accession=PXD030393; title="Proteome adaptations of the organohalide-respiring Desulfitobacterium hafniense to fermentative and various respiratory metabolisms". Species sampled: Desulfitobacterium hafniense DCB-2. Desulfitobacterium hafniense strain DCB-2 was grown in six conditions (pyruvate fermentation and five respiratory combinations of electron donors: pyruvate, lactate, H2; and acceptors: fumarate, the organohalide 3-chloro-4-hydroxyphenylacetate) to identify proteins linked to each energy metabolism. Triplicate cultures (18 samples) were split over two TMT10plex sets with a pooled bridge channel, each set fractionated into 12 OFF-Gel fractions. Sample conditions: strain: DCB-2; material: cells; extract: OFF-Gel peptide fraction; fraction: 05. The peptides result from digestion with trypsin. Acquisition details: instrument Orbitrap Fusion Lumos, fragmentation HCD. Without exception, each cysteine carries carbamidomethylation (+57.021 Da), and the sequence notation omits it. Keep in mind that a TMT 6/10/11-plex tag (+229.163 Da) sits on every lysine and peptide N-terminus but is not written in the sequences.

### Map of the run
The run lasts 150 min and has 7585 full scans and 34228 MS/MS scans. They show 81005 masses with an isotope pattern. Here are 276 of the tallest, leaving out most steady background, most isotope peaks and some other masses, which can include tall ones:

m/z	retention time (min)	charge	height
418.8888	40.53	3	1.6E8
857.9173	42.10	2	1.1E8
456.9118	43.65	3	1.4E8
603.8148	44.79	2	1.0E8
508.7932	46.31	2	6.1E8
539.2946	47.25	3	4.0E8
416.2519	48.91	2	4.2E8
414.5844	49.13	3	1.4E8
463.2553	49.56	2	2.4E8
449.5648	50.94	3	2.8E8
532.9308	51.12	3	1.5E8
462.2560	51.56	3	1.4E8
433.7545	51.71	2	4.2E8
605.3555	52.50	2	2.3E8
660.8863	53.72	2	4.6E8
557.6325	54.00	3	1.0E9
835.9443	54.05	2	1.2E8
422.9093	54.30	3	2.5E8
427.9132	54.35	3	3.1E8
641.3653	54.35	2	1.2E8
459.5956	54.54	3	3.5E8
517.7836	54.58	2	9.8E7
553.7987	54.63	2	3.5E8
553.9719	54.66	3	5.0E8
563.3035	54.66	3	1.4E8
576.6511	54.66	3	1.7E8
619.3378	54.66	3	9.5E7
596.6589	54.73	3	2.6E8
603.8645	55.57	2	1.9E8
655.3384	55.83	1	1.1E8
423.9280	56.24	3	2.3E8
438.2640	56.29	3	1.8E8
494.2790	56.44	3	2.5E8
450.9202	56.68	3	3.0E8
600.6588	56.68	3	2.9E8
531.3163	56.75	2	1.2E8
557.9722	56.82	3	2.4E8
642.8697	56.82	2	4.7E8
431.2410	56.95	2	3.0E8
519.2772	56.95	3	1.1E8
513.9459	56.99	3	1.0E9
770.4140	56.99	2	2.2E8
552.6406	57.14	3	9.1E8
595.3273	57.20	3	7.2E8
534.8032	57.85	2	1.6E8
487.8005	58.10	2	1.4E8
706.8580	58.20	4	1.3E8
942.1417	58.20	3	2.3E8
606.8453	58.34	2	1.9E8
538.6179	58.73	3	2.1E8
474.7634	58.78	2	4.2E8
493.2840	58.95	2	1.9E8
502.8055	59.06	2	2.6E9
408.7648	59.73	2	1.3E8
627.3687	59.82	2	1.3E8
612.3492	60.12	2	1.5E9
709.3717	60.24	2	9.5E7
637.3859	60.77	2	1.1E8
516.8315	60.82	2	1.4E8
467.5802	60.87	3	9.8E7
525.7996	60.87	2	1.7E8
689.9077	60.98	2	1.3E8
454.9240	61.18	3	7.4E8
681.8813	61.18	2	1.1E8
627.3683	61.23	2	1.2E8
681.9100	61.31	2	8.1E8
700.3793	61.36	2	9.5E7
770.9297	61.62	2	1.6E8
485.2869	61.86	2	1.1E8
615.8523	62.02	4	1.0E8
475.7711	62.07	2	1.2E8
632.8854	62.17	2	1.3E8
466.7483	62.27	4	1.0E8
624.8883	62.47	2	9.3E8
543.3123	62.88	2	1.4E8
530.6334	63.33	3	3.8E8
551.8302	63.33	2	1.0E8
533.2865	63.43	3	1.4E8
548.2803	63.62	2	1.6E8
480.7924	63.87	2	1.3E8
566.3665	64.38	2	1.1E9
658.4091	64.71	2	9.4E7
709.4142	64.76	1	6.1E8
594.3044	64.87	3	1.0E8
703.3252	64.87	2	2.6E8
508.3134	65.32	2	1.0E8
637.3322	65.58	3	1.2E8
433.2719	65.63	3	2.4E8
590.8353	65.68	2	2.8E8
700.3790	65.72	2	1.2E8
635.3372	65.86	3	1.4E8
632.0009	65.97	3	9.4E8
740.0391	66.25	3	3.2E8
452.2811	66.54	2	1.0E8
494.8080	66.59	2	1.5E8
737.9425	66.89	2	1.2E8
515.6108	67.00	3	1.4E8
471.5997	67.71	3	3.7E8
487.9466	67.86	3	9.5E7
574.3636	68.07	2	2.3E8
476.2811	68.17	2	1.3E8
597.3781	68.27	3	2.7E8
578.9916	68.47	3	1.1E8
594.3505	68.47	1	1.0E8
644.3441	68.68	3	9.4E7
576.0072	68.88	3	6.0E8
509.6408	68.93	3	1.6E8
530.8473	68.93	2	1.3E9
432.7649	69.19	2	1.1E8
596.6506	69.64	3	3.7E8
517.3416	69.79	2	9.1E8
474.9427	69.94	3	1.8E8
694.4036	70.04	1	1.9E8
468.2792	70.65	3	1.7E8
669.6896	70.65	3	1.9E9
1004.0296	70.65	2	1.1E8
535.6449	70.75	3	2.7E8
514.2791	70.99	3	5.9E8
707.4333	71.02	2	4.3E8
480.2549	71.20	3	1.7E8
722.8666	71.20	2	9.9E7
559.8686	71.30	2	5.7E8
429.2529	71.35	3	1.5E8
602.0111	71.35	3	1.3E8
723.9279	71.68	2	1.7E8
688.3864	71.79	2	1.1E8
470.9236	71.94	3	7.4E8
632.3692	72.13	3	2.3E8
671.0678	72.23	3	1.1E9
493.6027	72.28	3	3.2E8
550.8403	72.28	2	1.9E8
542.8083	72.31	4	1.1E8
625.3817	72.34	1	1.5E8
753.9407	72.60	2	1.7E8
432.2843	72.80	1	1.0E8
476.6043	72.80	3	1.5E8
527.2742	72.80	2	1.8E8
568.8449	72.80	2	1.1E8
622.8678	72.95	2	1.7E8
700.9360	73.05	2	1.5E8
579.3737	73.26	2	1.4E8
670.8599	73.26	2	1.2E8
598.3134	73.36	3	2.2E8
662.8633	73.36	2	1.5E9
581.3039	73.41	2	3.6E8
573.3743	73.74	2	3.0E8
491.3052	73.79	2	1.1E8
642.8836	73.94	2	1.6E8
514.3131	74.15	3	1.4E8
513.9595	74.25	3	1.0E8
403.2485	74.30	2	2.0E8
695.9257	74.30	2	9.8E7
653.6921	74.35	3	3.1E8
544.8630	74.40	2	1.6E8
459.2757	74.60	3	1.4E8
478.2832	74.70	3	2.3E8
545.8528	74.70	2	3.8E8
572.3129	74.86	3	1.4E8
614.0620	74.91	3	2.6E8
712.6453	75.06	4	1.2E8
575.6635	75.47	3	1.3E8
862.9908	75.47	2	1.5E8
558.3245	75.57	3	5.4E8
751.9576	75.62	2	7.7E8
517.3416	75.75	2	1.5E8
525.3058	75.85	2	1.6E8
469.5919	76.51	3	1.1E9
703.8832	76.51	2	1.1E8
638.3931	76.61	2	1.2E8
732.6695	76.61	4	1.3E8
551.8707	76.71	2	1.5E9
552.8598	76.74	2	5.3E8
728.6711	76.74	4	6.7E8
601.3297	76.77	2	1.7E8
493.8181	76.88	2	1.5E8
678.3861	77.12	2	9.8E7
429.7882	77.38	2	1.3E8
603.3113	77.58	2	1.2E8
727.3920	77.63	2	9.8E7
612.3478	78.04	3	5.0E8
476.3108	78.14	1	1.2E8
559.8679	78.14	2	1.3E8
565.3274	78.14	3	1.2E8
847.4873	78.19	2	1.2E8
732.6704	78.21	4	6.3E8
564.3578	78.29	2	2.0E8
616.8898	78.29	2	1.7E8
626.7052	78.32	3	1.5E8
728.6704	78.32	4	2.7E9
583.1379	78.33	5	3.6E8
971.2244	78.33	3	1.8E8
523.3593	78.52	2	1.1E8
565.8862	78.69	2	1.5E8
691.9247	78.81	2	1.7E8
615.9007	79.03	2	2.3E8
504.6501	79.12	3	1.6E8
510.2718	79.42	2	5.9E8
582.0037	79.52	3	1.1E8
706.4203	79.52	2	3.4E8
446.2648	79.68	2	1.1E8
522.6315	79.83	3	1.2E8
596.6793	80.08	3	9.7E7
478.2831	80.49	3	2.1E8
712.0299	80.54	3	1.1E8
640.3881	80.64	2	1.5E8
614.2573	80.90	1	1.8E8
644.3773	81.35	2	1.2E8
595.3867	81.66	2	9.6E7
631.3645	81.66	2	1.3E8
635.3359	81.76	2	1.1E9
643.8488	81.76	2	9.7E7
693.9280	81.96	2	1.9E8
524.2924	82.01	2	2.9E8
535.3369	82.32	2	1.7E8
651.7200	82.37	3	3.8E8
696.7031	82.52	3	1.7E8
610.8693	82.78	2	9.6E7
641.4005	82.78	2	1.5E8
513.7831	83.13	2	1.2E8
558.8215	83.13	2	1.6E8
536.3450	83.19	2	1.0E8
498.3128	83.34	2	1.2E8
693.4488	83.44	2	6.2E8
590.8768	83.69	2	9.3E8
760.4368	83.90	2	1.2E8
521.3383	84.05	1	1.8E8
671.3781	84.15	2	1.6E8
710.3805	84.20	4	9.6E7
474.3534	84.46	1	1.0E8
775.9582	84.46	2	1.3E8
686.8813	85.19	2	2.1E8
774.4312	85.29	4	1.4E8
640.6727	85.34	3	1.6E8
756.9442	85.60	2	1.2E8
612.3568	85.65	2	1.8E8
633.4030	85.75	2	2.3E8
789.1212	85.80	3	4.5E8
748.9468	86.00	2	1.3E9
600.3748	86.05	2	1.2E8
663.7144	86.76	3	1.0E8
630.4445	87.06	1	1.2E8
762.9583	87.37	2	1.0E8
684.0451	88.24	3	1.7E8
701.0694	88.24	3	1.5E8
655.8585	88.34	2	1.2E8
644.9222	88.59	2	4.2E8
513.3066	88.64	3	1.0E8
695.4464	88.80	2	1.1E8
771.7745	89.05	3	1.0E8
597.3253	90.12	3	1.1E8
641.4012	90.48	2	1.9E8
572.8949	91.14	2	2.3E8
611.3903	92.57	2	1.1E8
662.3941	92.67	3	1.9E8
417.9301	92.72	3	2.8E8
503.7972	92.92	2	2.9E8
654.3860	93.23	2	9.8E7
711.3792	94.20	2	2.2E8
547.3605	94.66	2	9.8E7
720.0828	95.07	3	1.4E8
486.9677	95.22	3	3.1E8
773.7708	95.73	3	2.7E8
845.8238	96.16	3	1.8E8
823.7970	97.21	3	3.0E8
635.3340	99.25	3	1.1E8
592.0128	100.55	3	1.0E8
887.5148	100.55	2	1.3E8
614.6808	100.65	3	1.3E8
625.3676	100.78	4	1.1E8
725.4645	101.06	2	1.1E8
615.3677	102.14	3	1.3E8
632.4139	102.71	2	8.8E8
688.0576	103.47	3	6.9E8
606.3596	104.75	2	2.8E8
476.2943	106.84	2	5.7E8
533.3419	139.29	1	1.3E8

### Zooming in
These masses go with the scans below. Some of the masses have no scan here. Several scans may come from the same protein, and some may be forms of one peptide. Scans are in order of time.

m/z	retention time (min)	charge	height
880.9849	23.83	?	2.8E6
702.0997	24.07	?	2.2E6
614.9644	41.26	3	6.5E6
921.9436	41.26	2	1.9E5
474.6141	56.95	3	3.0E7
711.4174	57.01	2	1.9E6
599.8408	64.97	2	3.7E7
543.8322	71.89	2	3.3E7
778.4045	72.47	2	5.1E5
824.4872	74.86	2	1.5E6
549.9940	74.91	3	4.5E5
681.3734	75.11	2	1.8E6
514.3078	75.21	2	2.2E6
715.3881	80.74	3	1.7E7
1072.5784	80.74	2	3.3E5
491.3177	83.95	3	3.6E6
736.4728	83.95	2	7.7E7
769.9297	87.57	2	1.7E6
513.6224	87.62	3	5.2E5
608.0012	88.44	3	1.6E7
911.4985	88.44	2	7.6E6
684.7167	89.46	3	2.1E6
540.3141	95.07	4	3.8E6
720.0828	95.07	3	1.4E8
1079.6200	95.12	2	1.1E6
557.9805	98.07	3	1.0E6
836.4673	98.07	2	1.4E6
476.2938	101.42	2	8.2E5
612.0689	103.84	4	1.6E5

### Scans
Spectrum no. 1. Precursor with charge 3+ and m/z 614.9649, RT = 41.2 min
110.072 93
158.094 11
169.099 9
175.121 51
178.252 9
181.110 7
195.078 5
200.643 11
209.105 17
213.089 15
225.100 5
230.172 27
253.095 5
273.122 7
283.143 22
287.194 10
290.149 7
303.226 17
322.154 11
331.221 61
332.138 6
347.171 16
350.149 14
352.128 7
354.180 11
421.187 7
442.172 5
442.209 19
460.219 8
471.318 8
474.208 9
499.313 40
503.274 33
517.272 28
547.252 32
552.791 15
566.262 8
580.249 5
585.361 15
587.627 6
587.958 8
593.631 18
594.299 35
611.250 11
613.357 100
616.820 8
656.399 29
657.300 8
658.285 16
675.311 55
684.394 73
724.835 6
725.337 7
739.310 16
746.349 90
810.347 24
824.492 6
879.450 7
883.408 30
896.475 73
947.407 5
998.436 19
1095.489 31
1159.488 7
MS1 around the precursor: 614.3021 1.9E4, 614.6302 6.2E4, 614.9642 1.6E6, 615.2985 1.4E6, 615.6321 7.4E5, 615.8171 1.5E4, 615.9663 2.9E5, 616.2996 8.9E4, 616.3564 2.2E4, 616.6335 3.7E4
Possible identities:
#1 TPANAPDHAQSSM[+15.9949]DR | 99%
Ions assigned: 613.357 b_4, 110.072 immonium H, 746.349 y_7-CH4SO, 684.394 b_5, 896.475 b_7, 331.221 b_1, 675.311 y_6-CH4SO, 175.121 y_1, 499.313 b_3, 547.252 y_5-CH4SO, 1095.489 y_10-CH4SO, 883.408 y_8-CH4SO, 656.399 a_5, 517.272 b_8^2, 230.172 cleaved tag, 810.347 y_7, 283.143 PAN internal, 998.436 y_9-CH4SO, 442.209 y_8-CH4SO^2, 593.631 precursor-CH4SO^3, 303.226 a_1, 209.105 HA internal, 739.310 y_6, 213.089 PD internal, 585.361 a_4, 552.791 b_9^2, 350.149 PDH internal, 611.250 y_5, 158.094 y_1-NH3, 354.180 PANA internal, 169.099 PA internal, 474.208 y_8^2, 460.219 y_4-CH4SO, 471.318 a_3, 566.262 PANAPD internal, 616.820 b_10^2, 181.110 HA-CO internal, 879.450 b_7-NH3, 421.187 APDH internal, 290.149 y_2, 273.122 y_2-NH3, 1159.488 y_10, 253.095 DH internal, 947.407 y_8, 225.100 DH-CO internal, 580.249 y_10^2

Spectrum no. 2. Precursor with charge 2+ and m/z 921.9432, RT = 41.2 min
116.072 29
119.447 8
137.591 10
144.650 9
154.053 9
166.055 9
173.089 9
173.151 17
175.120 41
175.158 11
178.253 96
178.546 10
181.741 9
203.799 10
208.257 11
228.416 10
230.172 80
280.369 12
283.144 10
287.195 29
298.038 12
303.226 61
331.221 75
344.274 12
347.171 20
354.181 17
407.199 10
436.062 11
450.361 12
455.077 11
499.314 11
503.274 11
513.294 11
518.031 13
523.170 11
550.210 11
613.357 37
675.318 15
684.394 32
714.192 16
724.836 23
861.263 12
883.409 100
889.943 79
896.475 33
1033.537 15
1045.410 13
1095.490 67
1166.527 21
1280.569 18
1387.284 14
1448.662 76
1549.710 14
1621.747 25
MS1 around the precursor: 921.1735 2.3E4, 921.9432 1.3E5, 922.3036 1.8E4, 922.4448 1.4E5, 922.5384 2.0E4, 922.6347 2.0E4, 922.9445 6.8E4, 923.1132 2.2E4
The same neutral mass as scan 1, in a different charge state and at about the same time. The peaks in common include scan 1's b_1, b_3, b_4, b_5, b_7 and y_1.
Possible identities:
#1 TPANAPDHAQSSM[+15.9949]DR | 99%
Ions assigned: 883.409 y_8-CH4SO, 230.172 cleaved tag, 889.943 precursor-CH4SO^2, 1448.662 y_14-CH4SO, 331.221 b_1, 1095.490 y_10-CH4SO, 303.226 a_1, 175.120 y_1, 613.357 b_4, 896.475 b_7, 684.394 b_5, 1166.527 y_11-CH4SO, 1280.569 y_12-CH4SO, 354.181 PANA internal, 1033.537 b_8, 1045.410 y_9-NH3, 499.314 b_3, 283.144 PAN internal

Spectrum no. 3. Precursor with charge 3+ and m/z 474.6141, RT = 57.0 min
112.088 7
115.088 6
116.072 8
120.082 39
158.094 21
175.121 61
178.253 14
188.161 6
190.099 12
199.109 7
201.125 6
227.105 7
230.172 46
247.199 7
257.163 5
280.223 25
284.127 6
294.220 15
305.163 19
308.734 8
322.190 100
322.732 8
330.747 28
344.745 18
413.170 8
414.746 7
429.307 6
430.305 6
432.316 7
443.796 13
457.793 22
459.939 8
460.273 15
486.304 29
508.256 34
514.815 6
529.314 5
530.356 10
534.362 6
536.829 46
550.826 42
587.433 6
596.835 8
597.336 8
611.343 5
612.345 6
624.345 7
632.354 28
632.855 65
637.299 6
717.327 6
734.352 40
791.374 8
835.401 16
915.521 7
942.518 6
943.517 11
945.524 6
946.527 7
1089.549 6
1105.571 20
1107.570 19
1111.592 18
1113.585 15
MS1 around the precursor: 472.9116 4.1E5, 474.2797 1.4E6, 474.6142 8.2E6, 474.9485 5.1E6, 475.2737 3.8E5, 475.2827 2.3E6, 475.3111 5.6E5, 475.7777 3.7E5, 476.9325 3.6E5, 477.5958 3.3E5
Possible identities:
#1 KTPEGEFR | 99%
Ions assigned: 322.190 y_2, 175.121 y_1, 230.172 cleaved tag, 550.826 b_6^2, 734.352 y_6, 120.082 immonium F, 508.256 y_4, 486.304 b_5^2, 457.793 b_4^2, 158.094 y_1-NH3, 305.163 y_2-NH3, 344.745 b_2^2, 835.401 y_7, 294.220 b_1^2, 413.170 PEGE internal, 199.109 TP internal, 227.105 PE internal, 112.088 immonium R-NH3, 587.433 b_1, 637.299 y_5, 717.327 y_6-NH3, 284.127 PEG internal

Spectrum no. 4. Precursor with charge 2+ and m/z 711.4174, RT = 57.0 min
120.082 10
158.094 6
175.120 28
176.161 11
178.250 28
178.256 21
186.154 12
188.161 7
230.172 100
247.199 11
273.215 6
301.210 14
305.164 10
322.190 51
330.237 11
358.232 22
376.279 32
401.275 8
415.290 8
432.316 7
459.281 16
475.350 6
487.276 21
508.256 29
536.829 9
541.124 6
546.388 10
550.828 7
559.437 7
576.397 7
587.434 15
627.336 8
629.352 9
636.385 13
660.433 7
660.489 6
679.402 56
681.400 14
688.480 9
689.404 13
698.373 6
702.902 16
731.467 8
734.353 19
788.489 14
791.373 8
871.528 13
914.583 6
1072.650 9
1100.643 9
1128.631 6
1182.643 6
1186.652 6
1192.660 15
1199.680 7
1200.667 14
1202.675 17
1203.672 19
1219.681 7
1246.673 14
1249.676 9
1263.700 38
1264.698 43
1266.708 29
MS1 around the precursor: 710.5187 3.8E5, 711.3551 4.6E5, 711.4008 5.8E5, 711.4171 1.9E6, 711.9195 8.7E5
Same neutral mass as scan 3, at another charge and at about the same time. Shared peaks include that scan's b_1, b_6^2, y_1, y_2, y_4 and y_6.
Possible identities:
#1 KTPEGEFR | 95%
Ions assigned: 230.172 cleaved tag, 322.190 y_2, 508.256 y_4, 175.120 y_1, 734.353 y_6, 702.902 precursor-NH3^2, 587.434 b_1, 120.082 immonium F, 305.164 y_2-NH3, 1072.650 a_6, 688.480 b_2, 1100.643 b_6, 550.828 b_6^2, 559.437 a_1, 914.583 b_4, 660.489 a_2, 158.094 y_1-NH3

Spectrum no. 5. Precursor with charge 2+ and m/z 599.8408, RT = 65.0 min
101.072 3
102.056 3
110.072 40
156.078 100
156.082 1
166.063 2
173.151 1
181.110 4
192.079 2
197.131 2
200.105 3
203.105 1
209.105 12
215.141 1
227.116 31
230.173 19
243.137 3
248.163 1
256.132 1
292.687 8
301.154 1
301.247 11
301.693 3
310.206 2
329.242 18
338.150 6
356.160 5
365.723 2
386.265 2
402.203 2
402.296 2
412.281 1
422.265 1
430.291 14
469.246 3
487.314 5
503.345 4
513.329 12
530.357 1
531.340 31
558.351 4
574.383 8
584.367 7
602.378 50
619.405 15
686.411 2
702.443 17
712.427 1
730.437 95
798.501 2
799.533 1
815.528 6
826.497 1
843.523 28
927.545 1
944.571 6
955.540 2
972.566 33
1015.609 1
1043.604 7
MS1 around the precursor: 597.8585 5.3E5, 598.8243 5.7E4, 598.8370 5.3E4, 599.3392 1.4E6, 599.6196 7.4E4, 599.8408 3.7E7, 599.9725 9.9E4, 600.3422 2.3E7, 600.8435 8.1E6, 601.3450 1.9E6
Possible identities:
#1 VTTAQLEAH | 99%
Ions assigned: 156.078 y_1, 730.437 b_5, 602.378 b_4, 110.072 immonium H, 972.566 b_7, 531.340 b_3, 227.116 y_2, 843.523 b_6, 230.173 cleaved tag, 329.242 b_1, 702.443 a_5, 430.291 b_2, 209.105 y_2-H2O, 513.329 b_3-H2O, 301.247 a_1, 574.383 a_4, 1043.604 b_8, 584.367 b_4-H2O, 944.571 a_7, 815.528 a_6, 338.150 y_3-H2O, 356.160 y_3, 503.345 a_3, 101.072 immonium Q, 243.137 LE internal, 200.105 AQ internal, 102.056 immonium E, 469.246 y_4, 955.540 b_7-NH3, 402.203 TTAQ internal, 402.296 a_2, 712.427 b_5-H2O, 1015.609 a_8, 412.281 b_2-H2O, 826.497 b_6-NH3, 203.105 TT internal, 301.154 TAQ internal, 215.141 LE-CO internal

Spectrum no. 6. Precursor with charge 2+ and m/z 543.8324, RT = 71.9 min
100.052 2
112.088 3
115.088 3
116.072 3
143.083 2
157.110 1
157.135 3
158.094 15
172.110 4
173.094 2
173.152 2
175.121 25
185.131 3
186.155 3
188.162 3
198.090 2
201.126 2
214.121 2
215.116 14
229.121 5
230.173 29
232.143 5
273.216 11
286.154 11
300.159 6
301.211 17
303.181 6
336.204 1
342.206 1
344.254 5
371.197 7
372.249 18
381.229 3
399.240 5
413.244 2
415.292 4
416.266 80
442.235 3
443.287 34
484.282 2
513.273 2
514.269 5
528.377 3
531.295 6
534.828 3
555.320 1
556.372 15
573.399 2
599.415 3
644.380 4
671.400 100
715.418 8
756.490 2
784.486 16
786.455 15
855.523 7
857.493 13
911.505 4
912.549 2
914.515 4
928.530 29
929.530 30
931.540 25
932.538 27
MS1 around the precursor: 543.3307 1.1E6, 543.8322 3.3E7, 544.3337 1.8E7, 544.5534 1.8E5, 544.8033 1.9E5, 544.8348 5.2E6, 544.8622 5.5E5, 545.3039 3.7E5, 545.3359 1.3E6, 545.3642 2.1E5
Possible identities:
#1 AAAIDLAGR | 99%
Ions assigned: 671.400 b_5, 416.266 y_4, 443.287 b_3, 230.173 cleaved tag, 175.121 y_1, 372.249 b_2, 301.211 b_1, 784.486 b_6, 786.455 y_8, 556.372 b_4, 158.094 y_1-NH3, 215.116 y_2-NH3, 273.216 a_1, 286.154 y_3-NH3, 715.418 y_7, 855.523 b_7, 371.197 AAID internal, 300.159 AID internal, 531.295 y_5, 303.181 y_3, 232.143 y_2, 229.121 ID internal, 514.269 y_5-NH3, 399.240 y_4-NH3, 344.254 a_2, 415.292 a_3, 644.380 y_6, 115.088 AA-CO internal, 185.131 AI internal, 528.377 a_4, 534.828 precursor-H2O^2, 157.135 AI-CO internal, 112.088 immonium R-NH3, 201.126 ID-CO internal, 756.490 a_6, 143.083 AA internal, 912.549 b_8, 413.244 AIDL internal, 342.206 IDL internal, 157.110 y_1-H2O

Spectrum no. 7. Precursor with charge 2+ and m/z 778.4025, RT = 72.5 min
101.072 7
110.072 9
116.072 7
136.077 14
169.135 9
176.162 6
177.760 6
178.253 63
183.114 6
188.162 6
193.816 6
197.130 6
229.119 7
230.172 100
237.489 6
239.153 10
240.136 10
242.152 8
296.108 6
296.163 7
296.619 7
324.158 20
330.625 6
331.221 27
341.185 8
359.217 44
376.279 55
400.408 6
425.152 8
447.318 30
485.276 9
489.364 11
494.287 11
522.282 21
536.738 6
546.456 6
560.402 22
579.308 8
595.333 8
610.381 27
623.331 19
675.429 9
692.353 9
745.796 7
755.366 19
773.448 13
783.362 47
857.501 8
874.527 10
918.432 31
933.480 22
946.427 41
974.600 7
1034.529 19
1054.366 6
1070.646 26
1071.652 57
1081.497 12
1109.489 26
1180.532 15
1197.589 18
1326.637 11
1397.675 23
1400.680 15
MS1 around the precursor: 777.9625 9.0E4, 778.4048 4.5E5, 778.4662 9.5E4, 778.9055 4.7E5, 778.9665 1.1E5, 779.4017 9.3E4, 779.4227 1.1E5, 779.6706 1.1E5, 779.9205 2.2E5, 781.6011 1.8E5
Possible identities:
#1 EYTCYYAK | 99%
Ions assigned: 230.172 cleaved tag, 376.279 y_1, 783.362 b_4, 359.217 b_1, 946.427 b_5, 918.432 a_5, 447.318 y_2, 331.221 a_1, 610.381 y_3, 1109.489 b_6, 933.480 y_5, 522.282 b_2, 755.366 a_4, 1034.529 y_6, 623.331 b_3, 1197.589 y_7, 1180.532 b_7, 136.077 immonium Y, 773.448 y_4, 1081.497 a_6, 494.287 a_2, 425.152 YTC internal, 595.333 a_3

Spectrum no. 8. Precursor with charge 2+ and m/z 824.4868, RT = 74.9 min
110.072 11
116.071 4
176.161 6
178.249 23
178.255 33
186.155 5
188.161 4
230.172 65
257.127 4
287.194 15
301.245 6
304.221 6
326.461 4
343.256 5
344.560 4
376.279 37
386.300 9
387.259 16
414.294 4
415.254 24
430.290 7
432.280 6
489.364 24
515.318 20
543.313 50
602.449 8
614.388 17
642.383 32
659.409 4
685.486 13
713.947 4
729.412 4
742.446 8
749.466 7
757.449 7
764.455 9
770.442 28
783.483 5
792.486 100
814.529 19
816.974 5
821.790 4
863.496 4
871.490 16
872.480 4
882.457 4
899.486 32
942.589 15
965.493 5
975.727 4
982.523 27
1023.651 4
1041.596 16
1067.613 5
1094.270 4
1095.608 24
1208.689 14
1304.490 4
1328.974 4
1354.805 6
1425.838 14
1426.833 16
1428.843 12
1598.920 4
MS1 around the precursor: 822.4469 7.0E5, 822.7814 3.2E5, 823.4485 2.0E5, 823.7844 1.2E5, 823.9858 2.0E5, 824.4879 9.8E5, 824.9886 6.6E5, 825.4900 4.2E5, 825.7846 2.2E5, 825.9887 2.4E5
Possible identities:
#1 GQQVQEM[+15.9949]ILK | 99%
Ions assigned: 792.486 precursor-CH4SO^2, 230.172 cleaved tag, 543.313 b_3, 376.279 y_1, 642.383 b_4, 899.486 b_6, 770.442 b_5, 982.523 b_7-CH4SO, 415.254 b_2, 1095.608 b_8-CH4SO, 489.364 y_2, 515.318 a_3, 814.529 y_5-CH4SO, 614.388 a_4, 387.259 a_2, 871.490 a_6, 942.589 y_6-CH4SO, 287.194 b_1, 1208.689 b_9-CH4SO, 685.486 y_4-CH4SO, 742.446 a_5, 602.449 y_3, 882.457 b_6-NH3

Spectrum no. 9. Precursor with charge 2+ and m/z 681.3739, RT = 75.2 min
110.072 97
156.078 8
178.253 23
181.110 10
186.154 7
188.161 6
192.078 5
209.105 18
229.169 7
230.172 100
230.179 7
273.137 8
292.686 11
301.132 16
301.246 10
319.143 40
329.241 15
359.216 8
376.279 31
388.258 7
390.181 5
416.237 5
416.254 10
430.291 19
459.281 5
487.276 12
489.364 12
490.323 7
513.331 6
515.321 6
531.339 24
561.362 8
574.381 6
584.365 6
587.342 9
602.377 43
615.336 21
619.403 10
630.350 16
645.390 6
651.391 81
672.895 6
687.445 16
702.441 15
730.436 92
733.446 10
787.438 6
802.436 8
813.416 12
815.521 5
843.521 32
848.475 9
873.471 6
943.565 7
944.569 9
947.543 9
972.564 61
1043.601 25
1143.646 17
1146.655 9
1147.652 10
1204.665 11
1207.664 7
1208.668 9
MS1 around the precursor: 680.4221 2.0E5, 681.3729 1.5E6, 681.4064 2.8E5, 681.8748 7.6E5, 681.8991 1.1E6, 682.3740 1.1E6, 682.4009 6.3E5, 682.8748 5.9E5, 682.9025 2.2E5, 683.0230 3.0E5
Relative to scan 5, this peptide measures about 163.07 Da heavier. Shared peaks include that scan's b_1, b_2, b_3, b_4, b_5, b_6, b_7 and b_8. Shifted by that mass: that scan's y_1 to 319.143 (y_2 here), y_2 to 390.181 (y_3 here).
Possible identities:
#1 VTTAQLEAHY | 99%
Ions assigned: 230.172 cleaved tag, 110.072 immonium H, 730.436 b_5, 972.564 b_7, 602.377 b_4, 319.143 y_2, 843.521 b_6, 1043.601 b_8, 531.339 b_3, 430.291 b_2, 209.105 AH internal, 301.132 y_2-H2O, 329.241 b_1, 702.441 a_5, 301.246 a_1, 181.110 AH-CO internal, 944.569 a_7, 574.381 a_4, 513.331 b_3-H2O, 584.365 b_4-H2O, 815.521 a_6, 390.181 y_3

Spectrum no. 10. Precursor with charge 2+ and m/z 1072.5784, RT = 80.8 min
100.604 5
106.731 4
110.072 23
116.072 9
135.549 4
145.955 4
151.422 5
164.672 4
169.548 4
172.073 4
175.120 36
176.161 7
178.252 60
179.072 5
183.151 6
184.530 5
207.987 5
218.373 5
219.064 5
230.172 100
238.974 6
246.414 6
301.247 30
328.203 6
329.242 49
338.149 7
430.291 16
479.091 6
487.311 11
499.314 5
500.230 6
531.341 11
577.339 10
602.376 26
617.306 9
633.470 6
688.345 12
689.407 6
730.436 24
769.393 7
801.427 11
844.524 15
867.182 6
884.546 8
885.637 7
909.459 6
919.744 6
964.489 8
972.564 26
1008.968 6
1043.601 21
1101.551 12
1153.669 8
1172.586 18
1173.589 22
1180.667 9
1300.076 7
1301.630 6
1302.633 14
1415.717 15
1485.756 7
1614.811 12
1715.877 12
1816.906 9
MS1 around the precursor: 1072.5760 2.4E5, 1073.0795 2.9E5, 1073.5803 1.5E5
Compared with scan 9, this peptide measures about 782.41 Da heavier. Shared peaks include scan 9's b_1, b_2, b_3, b_4, b_5, b_7 and b_8. Shifted by that mass: scan 9's y_2 to 1101.551 (y_10 here), y_3 to 1172.586 (y_11 here).
Possible identities:
#1 VTTAQLEAHYLAGGNVDR | 99%
Ions assigned: 230.172 cleaved tag, 329.242 b_1, 175.120 y_1, 301.247 a_1, 602.376 b_4, 972.564 b_7, 730.436 b_5, 110.072 immonium H, 1173.589 y_11+i, 1043.601 b_8, 1172.586 y_11, 430.291 b_2, 1101.551 y_10, 688.345 y_7, 801.427 y_8, 531.341 b_3, 1180.667 b_9, 617.306 y_6, 964.489 y_9, 338.149 EAH internal, 1301.630 y_12, 172.073 GN internal

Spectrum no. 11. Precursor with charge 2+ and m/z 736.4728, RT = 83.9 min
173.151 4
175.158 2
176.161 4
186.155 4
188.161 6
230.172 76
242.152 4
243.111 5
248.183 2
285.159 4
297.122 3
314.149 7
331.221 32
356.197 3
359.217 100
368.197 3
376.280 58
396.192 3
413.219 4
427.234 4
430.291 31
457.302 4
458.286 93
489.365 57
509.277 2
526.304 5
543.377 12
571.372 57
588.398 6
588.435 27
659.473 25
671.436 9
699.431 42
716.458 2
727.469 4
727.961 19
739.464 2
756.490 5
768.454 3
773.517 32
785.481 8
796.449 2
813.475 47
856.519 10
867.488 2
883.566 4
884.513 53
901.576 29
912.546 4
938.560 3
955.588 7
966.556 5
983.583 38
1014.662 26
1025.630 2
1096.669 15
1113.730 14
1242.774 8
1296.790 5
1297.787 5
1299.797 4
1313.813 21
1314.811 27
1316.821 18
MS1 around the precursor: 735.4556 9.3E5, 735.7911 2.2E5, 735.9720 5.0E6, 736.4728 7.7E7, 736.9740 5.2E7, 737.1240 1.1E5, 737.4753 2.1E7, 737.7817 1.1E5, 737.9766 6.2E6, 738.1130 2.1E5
Possible identities:
#1 EVIQNAVLK | 99%
Ions assigned: 359.217 b_1, 458.286 b_2, 230.172 cleaved tag, 376.280 y_1, 571.372 b_3, 489.365 y_2, 884.513 b_6, 813.475 b_5, 699.431 b_4, 983.583 b_7, 331.221 a_1, 773.517 y_5, 430.291 a_2, 901.576 y_6, 588.435 y_3, 1014.662 y_7, 659.473 y_4, 727.961 precursor-NH3^2, 1096.669 b_8, 1113.730 y_8, 543.377 a_3, 856.519 a_6, 671.436 a_4, 785.481 a_5, 314.149 QNA internal, 955.588 a_7, 243.111 QN internal, 756.490 y_5-NH3, 966.556 b_7-NH3, 427.234 IQNA internal, 413.219 QNAV internal, 285.159 NAV internal, 727.469 precursor-H2O^2, 242.152 IQ internal, 356.197 IQN internal, 867.488 b_6-NH3, 796.449 b_5-NH3

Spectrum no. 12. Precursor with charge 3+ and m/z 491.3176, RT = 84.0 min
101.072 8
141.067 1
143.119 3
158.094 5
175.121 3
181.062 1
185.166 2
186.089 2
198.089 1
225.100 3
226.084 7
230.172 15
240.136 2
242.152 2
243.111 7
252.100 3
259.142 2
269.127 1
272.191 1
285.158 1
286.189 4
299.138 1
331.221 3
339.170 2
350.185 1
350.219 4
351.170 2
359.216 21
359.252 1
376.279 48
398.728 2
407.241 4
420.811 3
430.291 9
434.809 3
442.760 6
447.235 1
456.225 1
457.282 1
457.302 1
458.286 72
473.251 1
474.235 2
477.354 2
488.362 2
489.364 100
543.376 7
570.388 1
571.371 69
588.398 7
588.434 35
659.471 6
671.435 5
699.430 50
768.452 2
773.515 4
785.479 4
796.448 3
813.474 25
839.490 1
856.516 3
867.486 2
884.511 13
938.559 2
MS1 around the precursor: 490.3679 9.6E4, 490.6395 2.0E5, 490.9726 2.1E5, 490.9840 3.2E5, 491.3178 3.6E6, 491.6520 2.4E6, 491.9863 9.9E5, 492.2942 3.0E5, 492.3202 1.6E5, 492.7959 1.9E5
Same neutral mass as scan 11, at another charge and at about the same time. The peaks in common include that scan's b_4, b_5, b_6, y_1, y_2, y_3, y_4 and y_5.
Possible identities:
#1 EVIQNAVLK | 99%
Ions assigned: 489.364 y_2, 458.286 b_2, 571.371 b_3, 699.430 b_4, 376.279 y_1, 588.434 y_3, 813.474 b_5, 359.216 b_1, 230.172 cleaved tag, 884.511 b_6, 430.291 a_2, 101.072 immonium Q, 243.111 QN internal, 543.376 a_3, 659.471 y_4, 158.094 NA-CO internal, 671.435 a_4, 773.515 y_5, 785.479 a_5, 331.221 a_1, 796.448 b_5-NH3, 856.516 a_6, 186.089 NA internal, 867.486 b_6-NH3, 242.152 IQ internal, 285.158 NAV internal, 359.252 y_1-NH3

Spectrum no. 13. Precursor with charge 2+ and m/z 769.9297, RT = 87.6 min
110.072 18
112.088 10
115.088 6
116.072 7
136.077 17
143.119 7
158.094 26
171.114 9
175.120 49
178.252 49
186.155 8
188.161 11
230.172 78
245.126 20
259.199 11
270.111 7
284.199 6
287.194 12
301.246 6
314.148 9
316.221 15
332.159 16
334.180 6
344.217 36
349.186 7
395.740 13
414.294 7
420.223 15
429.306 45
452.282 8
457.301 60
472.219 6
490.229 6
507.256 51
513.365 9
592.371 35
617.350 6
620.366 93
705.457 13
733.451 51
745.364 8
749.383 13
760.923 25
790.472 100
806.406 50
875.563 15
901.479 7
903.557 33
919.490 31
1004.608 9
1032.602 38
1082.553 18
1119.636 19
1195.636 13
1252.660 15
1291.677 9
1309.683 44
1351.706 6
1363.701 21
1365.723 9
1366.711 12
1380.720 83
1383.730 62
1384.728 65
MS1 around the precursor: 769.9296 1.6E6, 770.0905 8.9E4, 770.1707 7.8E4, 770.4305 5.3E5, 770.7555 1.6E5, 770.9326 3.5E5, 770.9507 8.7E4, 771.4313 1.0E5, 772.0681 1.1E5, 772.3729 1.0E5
Possible identities:
#1 GGLYLGLESASSR | 99%
Ions assigned: 790.472 b_6, 620.366 b_4, 230.172 cleaved tag, 457.301 b_3, 733.451 b_5, 507.256 y_5, 806.406 y_8, 175.120 y_1, 429.306 a_3, 1032.602 b_8, 344.217 b_2, 592.371 a_4, 903.557 b_7, 919.490 y_9, 158.094 y_1-NH3, 760.923 precursor-H2O^2, 245.126 y_2-NH3, 1119.636 b_9, 1082.553 y_10, 136.077 immonium Y, 332.159 y_3-NH3, 316.221 a_2, 1252.660 y_12, 420.223 y_4, 875.563 a_7, 749.383 y_7, 705.457 a_5, 1195.636 y_11, 287.194 b_1, 259.199 a_1, 112.088 immonium R-NH3, 1004.608 a_8, 171.114 GL internal, 143.119 GL-CO internal, 349.186 y_3, 901.479 y_9-H2O, 490.229 y_5-NH3, 334.180 GLY internal, 284.199 LGL internal

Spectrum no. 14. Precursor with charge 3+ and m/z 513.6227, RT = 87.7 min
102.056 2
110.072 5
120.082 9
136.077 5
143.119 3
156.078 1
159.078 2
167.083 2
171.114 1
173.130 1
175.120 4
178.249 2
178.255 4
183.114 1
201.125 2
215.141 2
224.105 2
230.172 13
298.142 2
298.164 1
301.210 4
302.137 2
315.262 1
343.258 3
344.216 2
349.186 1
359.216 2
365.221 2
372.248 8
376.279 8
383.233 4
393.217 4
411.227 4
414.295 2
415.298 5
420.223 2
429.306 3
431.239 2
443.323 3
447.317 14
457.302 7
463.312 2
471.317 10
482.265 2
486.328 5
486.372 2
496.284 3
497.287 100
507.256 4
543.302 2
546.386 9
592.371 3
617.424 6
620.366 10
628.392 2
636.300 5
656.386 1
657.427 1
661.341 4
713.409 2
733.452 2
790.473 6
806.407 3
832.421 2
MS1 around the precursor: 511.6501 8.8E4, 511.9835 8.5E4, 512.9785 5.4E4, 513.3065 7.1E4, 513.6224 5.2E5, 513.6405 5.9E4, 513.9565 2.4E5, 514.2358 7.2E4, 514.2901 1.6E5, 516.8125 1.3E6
Same neutral mass as scan 13, in a different charge state and at about the same time. The peaks in common include that scan's b_4, b_5, b_6, y_1, y_3, y_4, y_5 and y_8.
Possible identities:
#1 GGLYLGLESASSR | 99%
Ions assigned: 230.172 cleaved tag, 620.366 b_4, 457.302 b_3, 790.473 b_6, 636.300 y_6, 136.077 immonium Y, 507.256 y_5, 175.120 y_1, 806.407 y_8, 429.306 a_3, 592.371 a_4, 344.216 b_2, 733.452 b_5, 420.223 y_4, 102.056 immonium E, 349.186 y_3

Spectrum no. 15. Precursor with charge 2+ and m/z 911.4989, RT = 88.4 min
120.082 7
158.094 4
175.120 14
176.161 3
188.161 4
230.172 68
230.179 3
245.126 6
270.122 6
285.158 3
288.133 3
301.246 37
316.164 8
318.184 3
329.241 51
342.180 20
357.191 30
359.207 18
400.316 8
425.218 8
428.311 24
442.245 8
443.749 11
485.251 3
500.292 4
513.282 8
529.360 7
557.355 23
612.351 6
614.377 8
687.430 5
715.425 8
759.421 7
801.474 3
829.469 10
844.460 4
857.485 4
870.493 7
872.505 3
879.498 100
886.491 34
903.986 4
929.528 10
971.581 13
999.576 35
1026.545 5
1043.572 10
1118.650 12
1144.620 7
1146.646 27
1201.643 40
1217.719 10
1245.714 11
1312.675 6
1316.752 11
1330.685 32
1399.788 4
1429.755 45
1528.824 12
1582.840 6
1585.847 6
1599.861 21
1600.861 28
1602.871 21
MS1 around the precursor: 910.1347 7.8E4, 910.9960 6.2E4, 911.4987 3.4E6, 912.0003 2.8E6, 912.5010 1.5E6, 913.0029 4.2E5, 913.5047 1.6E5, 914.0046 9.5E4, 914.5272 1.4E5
Possible identities:
#1 VVEGTNGLFVAM[+15.9949]PSR | 99%
Ions assigned: 879.498 precursor-CH4SO^2, 230.172 cleaved tag, 329.241 b_1, 1429.755 y_14-CH4SO, 1201.643 y_12-CH4SO, 301.246 a_1, 999.576 b_8, 886.491 b_7, 1330.685 y_13-CH4SO, 1146.646 b_9, 428.311 b_2, 557.355 b_3, 342.180 y_3-NH3, 359.207 y_3, 175.120 y_1, 971.581 a_8, 1118.650 a_9, 1245.714 b_10, 1316.752 b_11, 1217.719 a_10, 1043.572 y_10-CH4SO, 829.469 b_6, 929.528 y_9-CH4SO, 614.377 b_4, 715.425 b_5, 400.316 a_2, 442.245 y_4-CH4SO, 513.282 y_5-CH4SO, 759.421 y_7-CH4SO, 1144.620 y_11-CH4SO, 120.082 immonium F, 529.360 a_3, 612.351 y_6-CH4SO, 245.126 y_2-NH3, 687.430 a_5, 158.094 y_1-NH3, 1399.788 b_12-CH4SO, 318.184 GLF internal, 801.474 a_6, 872.505 y_8-CH4SO, 285.158 NGL internal

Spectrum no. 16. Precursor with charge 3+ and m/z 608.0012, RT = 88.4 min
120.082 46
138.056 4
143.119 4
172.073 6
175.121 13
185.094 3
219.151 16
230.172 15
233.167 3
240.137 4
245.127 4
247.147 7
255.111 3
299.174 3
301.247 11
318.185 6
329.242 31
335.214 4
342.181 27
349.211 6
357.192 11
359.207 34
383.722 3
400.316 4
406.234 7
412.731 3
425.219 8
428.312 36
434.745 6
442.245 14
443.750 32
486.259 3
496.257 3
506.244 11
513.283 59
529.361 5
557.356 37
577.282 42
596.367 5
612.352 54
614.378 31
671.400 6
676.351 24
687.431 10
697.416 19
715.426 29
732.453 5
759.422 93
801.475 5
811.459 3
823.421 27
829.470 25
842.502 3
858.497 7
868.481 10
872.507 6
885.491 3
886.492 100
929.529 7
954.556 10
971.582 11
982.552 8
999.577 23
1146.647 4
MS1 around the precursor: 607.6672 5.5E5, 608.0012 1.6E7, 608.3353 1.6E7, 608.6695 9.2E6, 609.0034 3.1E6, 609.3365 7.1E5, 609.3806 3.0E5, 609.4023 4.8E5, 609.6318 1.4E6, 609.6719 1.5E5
Same neutral mass as scan 15, in a different charge state and at about the same time. The peaks in common include that scan's b_4, b_5, b_6, b_7, b_8, b_9, y_1 and y_3.
Possible identities:
#1 VVEGTNGLFVAM[+15.9949]PSR | 99%
Ions assigned: 886.492 b_7, 759.422 y_7-CH4SO, 513.283 y_5-CH4SO, 612.352 y_6-CH4SO, 120.082 immonium F, 577.282 y_5, 557.356 b_3, 428.312 b_2, 359.207 y_3, 614.378 b_4, 329.242 b_1, 715.426 b_5, 342.181 y_3-NH3, 823.421 y_7, 829.470 b_6, 676.351 y_6, 999.577 b_8, 697.416 b_5-H2O, 219.151 FV-CO internal, 230.172 cleaved tag, 442.245 y_4-CH4SO, 175.121 y_1, 301.247 a_1, 971.582 a_8, 506.244 y_4, 687.431 a_5, 868.481 b_7-H2O, 982.552 b_8-NH3, 858.497 a_7, 247.147 FV internal, 929.529 y_9-CH4SO, 318.185 GLF internal, 172.073 NG internal, 872.507 y_8-CH4SO, 596.367 b_4-H2O, 801.475 a_6, 529.361 a_3, 245.127 y_2-NH3, 400.316 a_2, 1146.647 b_9, 811.459 b_6-H2O, 185.094 PS internal

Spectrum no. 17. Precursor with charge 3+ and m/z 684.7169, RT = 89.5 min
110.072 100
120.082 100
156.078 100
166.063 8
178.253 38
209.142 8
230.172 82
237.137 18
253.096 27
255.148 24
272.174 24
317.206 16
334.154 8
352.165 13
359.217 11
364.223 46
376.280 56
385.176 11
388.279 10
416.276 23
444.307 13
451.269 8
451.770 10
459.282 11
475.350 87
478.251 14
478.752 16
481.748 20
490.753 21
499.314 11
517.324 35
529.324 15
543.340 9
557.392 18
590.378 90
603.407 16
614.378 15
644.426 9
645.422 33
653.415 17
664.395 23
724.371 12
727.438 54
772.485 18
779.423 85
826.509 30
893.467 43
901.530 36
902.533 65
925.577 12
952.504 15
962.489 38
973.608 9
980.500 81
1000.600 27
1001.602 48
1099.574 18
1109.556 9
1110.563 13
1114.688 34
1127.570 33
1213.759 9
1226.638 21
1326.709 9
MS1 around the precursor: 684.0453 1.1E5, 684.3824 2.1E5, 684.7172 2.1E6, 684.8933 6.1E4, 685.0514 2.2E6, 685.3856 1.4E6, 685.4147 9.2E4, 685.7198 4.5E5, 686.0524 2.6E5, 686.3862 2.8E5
Possible identities:
#1 SVTFDNSFVVHDVK | 99%
Ions assigned: 120.082 immonium F, 110.072 immonium H, 590.378 y_3, 475.350 y_2, 779.423 b_5, 230.172 cleaved tag, 980.500 b_7, 376.280 y_1, 727.438 y_4, 364.223 y_4^2, 893.467 b_6, 962.489 b_7-H2O, 517.324 b_3, 1127.570 b_8, 826.509 y_5, 253.096 HD internal, 664.395 b_4, 416.276 b_2, 1226.638 b_9, 237.137 VH internal, 1099.574 a_8, 317.206 b_1, 952.504 a_7, 352.165 VHD internal, 925.577 y_6, 499.314 b_3-H2O, 388.279 a_2, 1109.556 b_8-H2O, 209.142 VH-CO internal

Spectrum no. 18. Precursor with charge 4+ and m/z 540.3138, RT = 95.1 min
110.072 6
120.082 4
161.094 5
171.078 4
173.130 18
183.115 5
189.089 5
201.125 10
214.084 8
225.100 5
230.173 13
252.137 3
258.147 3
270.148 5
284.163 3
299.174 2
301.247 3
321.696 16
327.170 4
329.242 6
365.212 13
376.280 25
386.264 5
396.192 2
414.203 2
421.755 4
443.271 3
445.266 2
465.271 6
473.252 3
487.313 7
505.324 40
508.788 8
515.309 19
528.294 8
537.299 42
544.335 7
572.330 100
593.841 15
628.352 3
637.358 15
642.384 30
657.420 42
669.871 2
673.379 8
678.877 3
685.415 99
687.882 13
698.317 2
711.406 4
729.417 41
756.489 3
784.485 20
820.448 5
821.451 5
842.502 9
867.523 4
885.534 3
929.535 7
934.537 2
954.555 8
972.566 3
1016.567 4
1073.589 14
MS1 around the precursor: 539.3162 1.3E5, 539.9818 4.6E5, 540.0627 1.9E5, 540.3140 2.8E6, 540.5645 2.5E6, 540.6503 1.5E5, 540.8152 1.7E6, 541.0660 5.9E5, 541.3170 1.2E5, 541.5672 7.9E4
Possible identities:
#1 VGEGIVTSIGSSLSHEK | 99%
Ions assigned: 572.330 b_4, 685.415 b_5, 537.299 y_8^2, 657.420 a_5, 729.417 y_4, 505.324 y_2, 642.384 y_3, 376.280 y_1, 784.485 b_6, 515.309 b_3, 173.130 VT-CO internal, 321.696 y_3^2, 637.358 y_10^2, 593.841 y_9^2, 1073.589 y_8, 687.882 y_11^2, 230.173 cleaved tag, 365.212 y_4^2, 201.125 VT internal, 842.502 y_5, 954.555 b_8-H2O, 528.294 y_8-H2O^2, 508.788 y_7^2, 929.535 y_6, 487.313 a_3, 544.335 a_4, 329.242 b_1, 465.271 y_6^2, 110.072 immonium H, 386.264 b_2, 189.089 TS internal, 183.115 VT-H2O internal, 161.094 TS-CO internal, 225.100 SH internal, 1016.567 y_7, 867.523 b_7-H2O, 171.078 TS-H2O internal, 711.406 y_4-H2O, 421.755 y_5^2, 301.247 a_1, 756.489 a_6, 678.877 y_11-H2O^2, 972.566 b_8, 628.352 y_10-H2O^2, 885.534 b_7, 258.147 SIG internal

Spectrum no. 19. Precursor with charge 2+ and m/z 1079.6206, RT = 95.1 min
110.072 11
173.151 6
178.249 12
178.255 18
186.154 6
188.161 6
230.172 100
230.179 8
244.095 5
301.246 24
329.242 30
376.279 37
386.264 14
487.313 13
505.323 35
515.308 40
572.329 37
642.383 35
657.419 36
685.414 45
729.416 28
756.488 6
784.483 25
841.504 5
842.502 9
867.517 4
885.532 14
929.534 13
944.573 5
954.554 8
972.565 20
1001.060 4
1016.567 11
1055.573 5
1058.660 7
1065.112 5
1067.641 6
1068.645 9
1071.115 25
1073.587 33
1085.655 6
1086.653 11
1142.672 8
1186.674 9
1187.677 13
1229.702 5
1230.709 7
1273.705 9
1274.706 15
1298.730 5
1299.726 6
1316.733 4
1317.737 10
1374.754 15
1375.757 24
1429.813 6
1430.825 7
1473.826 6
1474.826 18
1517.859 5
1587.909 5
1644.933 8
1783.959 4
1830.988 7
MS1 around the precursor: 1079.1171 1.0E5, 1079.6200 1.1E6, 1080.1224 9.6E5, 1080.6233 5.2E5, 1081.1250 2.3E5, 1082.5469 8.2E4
The same neutral mass as scan 18, at another charge and at about the same time. The peaks in common include scan 18's y_1, y_2, y_3, y_4, y_5, y_6, y_7 and y_8.
Possible identities:
#1 VGEGIVTSIGSSLSHEK | 99%
Ions assigned: 230.172 cleaved tag, 685.414 b_5, 515.308 b_3, 376.279 y_1, 572.329 b_4, 657.419 a_5, 642.383 y_3, 505.323 y_2, 1073.587 y_8, 329.242 b_1, 729.416 y_4, 784.483 b_6, 1071.115 precursor-NH3^2, 301.246 a_1, 1375.757 y_11+i, 972.565 b_8, 1374.754 y_11, 885.532 b_7, 386.264 b_2, 1187.677 y_9+i, 487.313 a_3, 929.534 y_6, 110.072 immonium H, 1016.567 y_7, 1186.674 y_9, 1273.705 y_10, 842.502 y_5, 954.554 b_8-H2O, 1142.672 b_10, 1430.825 b_13+i, 1230.709 b_11+i, 1473.826 y_12, 1067.641 b_9-H2O, 756.488 a_6, 1429.813 b_13, 1299.726 b_12-H2O+i, 1085.655 b_9, 1229.702 b_11, 1298.730 b_12-H2O, 944.573 a_8, 1055.573 y_8-H2O, 244.095 GEG internal, 867.517 b_7-H2O, 1316.733 b_12

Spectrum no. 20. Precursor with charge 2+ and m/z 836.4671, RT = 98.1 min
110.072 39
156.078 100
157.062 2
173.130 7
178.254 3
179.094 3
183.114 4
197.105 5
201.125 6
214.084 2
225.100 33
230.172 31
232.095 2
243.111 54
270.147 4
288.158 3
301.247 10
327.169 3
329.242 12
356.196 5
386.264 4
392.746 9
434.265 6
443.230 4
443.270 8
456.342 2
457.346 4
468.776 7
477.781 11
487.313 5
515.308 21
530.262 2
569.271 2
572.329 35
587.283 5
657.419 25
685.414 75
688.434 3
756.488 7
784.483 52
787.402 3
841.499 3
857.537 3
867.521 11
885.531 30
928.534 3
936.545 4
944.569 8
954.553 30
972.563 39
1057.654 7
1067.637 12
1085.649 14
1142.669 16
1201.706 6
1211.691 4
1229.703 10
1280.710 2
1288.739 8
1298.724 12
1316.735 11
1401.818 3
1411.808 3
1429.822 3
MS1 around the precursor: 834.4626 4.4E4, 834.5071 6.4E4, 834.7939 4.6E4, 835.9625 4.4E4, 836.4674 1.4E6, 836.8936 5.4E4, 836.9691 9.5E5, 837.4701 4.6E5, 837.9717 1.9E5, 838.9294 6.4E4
Against scan 18, the neutral mass is about 486.31 Da lighter. The peaks in common include that scan's b_1, b_2, b_3, b_4, b_5, b_6, b_7 and b_8. Shifted by that mass: that scan's y_3 to 156.078 (y_1 here), y_4 to 243.111 (y_2 here), y_5 to 356.196 (y_3 here), y_6 to 443.230 (y_4 here), y_7 to 530.262 (y_5 here).
Possible identities:
#1 VGEGIVTSIGSSLSH | 99%
Ions assigned: 156.078 y_1, 685.414 b_5, 243.111 y_2, 784.483 b_6, 110.072 immonium H, 972.563 b_8, 572.329 b_4, 225.100 y_2-H2O, 230.172 cleaved tag, 954.553 b_8-H2O, 885.531 b_7, 657.419 a_5, 515.308 b_3, 1142.669 b_10, 1085.649 b_9, 1298.724 b_12-H2O, 1067.637 b_9-H2O, 329.242 b_1, 867.521 b_7-H2O, 1316.735 b_12, 301.247 a_1, 1229.703 b_11, 944.569 a_8, 1288.739 a_12, 1057.654 a_9, 756.488 a_6, 173.130 VT-CO internal, 201.125 VT internal, 1201.706 a_11, 487.313 a_3, 587.283 y_6, 356.196 y_3, 270.147 VTS-H2O internal, 1211.691 b_11-H2O, 386.264 b_2, 183.114 VT-H2O internal, 443.230 y_4, 1411.808 b_13-H2O, 1429.822 b_13, 787.402 y_8, 1401.818 a_13, 857.537 a_7, 288.158 VTS internal, 569.271 y_6-H2O, 232.095 GSS internal, 530.262 y_5, 214.084 GSS-H2O internal

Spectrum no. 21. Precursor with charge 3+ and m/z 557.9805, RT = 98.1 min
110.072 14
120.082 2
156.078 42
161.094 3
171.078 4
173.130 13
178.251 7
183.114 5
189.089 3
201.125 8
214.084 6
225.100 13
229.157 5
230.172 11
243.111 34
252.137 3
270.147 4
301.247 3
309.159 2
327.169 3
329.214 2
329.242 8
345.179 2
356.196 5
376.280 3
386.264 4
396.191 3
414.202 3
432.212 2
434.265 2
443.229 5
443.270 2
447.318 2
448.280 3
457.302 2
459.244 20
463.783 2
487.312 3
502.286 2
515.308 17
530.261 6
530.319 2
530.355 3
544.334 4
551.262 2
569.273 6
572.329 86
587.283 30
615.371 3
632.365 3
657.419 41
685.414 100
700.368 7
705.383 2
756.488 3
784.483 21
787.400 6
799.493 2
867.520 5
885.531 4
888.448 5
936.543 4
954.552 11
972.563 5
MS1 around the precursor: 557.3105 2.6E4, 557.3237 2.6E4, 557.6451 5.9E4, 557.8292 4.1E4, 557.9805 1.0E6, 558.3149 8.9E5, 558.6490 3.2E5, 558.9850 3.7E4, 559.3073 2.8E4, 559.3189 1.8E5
The same neutral mass as scan 20, at another charge and at about the same time. Shared peaks include that scan's b_8, y_1, y_2, y_3, y_4, y_5, y_6 and y_8.
Possible identities:
#1 VGEGIVTSIGSSLSH | 99%
Ions assigned: 685.414 b_5, 572.329 b_4, 156.078 y_1, 657.419 a_5, 243.111 y_2, 587.283 y_6, 784.483 b_6, 515.308 b_3, 110.072 immonium H, 173.130 VT-CO internal, 225.100 y_2-H2O, 954.552 b_8-H2O, 230.172 cleaved tag, 201.125 VT internal, 329.242 b_1, 700.368 y_7, 569.273 y_6-H2O, 787.400 y_8, 530.261 y_5, 443.229 y_4, 888.448 y_9, 867.520 b_7-H2O, 183.114 VT-H2O internal, 972.563 b_8, 356.196 y_3, 171.078 TS-H2O internal, 885.531 b_7, 386.264 b_2, 544.334 a_4, 301.247 a_1, 161.094 TS-CO internal, 487.312 a_3, 756.488 a_6, 189.089 TS internal, 345.179 SIGS internal

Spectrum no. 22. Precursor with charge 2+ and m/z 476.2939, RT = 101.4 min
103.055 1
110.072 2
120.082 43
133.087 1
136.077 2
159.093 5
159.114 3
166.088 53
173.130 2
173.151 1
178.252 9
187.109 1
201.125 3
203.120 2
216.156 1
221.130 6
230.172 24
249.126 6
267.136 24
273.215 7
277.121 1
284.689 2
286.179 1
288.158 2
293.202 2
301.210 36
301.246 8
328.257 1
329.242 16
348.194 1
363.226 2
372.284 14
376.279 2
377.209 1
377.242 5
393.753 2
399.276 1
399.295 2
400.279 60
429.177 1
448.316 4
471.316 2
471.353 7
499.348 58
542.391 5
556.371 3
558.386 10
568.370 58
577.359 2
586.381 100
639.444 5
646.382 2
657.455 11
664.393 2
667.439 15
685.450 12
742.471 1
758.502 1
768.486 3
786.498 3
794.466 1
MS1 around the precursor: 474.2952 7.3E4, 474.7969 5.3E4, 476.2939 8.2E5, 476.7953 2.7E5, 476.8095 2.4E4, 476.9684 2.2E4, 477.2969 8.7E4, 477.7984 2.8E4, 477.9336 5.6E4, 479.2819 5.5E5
Possible identities:
#1 AVVSVTF | 99%
Ions assigned: 586.381 b_4, 400.279 b_2, 568.370 b_4-H2O, 499.348 b_3, 166.088 y_1, 120.082 immonium F, 301.210 b_1, 267.136 y_2, 230.172 cleaved tag, 667.439 b_5-H2O, 372.284 a_2, 685.450 b_5, 657.455 a_5, 558.386 a_4, 273.215 a_1, 471.353 a_3, 249.126 y_2-H2O, 201.125 VT internal, 159.114 VS-CO internal, 768.486 b_6-H2O, 786.498 b_6, 173.130 VT-CO internal, 288.158 SVT internal, 758.502 a_6, 348.194 y_3-H2O, 286.179 VVS internal, 187.109 VS internal

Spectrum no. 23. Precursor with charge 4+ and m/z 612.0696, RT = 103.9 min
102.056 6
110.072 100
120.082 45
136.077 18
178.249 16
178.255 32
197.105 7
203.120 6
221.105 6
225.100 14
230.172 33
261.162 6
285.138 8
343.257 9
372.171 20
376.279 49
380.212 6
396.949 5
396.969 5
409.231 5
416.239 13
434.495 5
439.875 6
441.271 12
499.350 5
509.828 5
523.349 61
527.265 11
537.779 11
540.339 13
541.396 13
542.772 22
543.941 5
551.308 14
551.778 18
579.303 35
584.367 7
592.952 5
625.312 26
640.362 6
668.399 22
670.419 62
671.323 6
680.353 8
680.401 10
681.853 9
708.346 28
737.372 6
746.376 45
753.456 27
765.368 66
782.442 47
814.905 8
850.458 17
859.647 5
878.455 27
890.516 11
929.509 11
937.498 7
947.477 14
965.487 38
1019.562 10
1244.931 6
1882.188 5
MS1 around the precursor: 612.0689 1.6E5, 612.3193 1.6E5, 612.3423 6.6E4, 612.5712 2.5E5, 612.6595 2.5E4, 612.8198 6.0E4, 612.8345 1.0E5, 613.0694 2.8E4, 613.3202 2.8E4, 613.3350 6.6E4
Possible identities:
#1 EGYEGISHFIEHM[+15.9949]FFK | 99%
Ions assigned: 110.072 immonium H, 765.368 b_5, 670.419 y_3, 523.349 y_2, 376.279 y_1, 120.082 immonium F, 746.376 b_11^2, 965.487 b_7, 579.303 b_3, 230.172 cleaved tag, 708.346 b_4, 753.456 y_4-CH4SO, 878.455 b_6, 625.312 b_9^2, 542.772 b_8-H2O^2, 372.171 SHF internal, 136.077 immonium Y, 551.778 b_8^2, 850.458 a_6, 947.477 b_7-H2O, 225.100 SH internal, 551.308 a_3, 416.239 b_2, 890.516 y_5-CH4SO, 527.265 HFIE internal, 1019.562 y_6-CH4SO, 681.853 b_10^2, 285.138 HF internal, 680.353 a_4, 814.905 b_12^2, 197.105 SH-CO internal, 937.498 y_5-NH3, 102.056 immonium E, 261.162 FI internal, 737.372 b_11-H2O^2, 409.231 y_4^2

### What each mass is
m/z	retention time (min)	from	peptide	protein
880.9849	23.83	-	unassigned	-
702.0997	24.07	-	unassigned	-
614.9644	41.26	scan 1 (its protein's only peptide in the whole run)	TPANAPDHAQSSM[+15.9949]DR	AAA ATPase (B8FRU1) (rests on one peptide)
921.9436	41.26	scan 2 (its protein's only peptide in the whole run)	TPANAPDHAQSSM[+15.9949]DR	AAA ATPase (B8FRU1) (rests on one peptide)
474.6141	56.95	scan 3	KTPEGEFR	spoVG
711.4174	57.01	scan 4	KTPEGEFR	spoVG
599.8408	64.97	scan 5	VTTAQLEAH	floA
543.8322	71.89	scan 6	AAAIDLAGR	floA
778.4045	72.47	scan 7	EYTCYYAK	Peptidase M16 domain protein (B8FQZ7)
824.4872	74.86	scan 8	GQQVQEM[+15.9949]ILK	Peptidase M16 domain protein (B8FQZ7)
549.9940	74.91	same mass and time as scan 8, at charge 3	GQQVQEM[+15.9949]ILK	Peptidase M16 domain protein (B8FQZ7)
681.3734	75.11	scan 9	VTTAQLEAHY	floA
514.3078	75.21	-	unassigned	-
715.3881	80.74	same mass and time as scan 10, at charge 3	VTTAQLEAHYLAGGNVDR	floA
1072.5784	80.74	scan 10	VTTAQLEAHYLAGGNVDR	floA
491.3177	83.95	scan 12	EVIQNAVLK	spoVG
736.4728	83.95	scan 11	EVIQNAVLK	spoVG
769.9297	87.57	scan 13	GGLYLGLESASSR	Peptidase M16 domain protein (B8FQZ7)
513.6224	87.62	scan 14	GGLYLGLESASSR	Peptidase M16 domain protein (B8FQZ7)
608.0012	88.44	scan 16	VVEGTNGLFVAM[+15.9949]PSR	spoVG
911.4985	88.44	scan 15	VVEGTNGLFVAM[+15.9949]PSR	spoVG
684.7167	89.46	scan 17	SVTFDNSFVVHDVK	spoVG
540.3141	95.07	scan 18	VGEGIVTSIGSSLSHEK	floA
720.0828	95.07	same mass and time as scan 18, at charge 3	VGEGIVTSIGSSLSHEK	floA
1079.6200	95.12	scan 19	VGEGIVTSIGSSLSHEK	floA
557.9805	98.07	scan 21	VGEGIVTSIGSSLSH	floA
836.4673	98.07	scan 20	VGEGIVTSIGSSLSH	floA
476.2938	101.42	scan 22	AVVSVTF	spoVG
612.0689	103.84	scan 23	EGYEGISHFIEHM[+15.9949]FFK	Peptidase M16 domain protein (B8FQZ7)

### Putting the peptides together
- Scans 3, 4, 11, 12, 15, 16, 17 and 22: 5 peptides of Putative septation protein SpoVG (spoVG, B8FY54). These scans cover residues 19-58 and 70-78 of its 84 residues.
- Scans 5, 6, 9, 10, 18, 19, 20 and 21: 6 peptides of Flotillin-like protein FloA (floA, B8FYJ9). These scans cover residues 75-92, 112-120 and 178-194 of its 333 residues.
- Scans 7, 8, 13, 14 and 23: 4 peptides of Peptidase M16 domain protein (Dhaf_3667, B8FQZ7). These scans cover residues 39-54, 82-89, 222-231 and 341-353 of its 424 residues.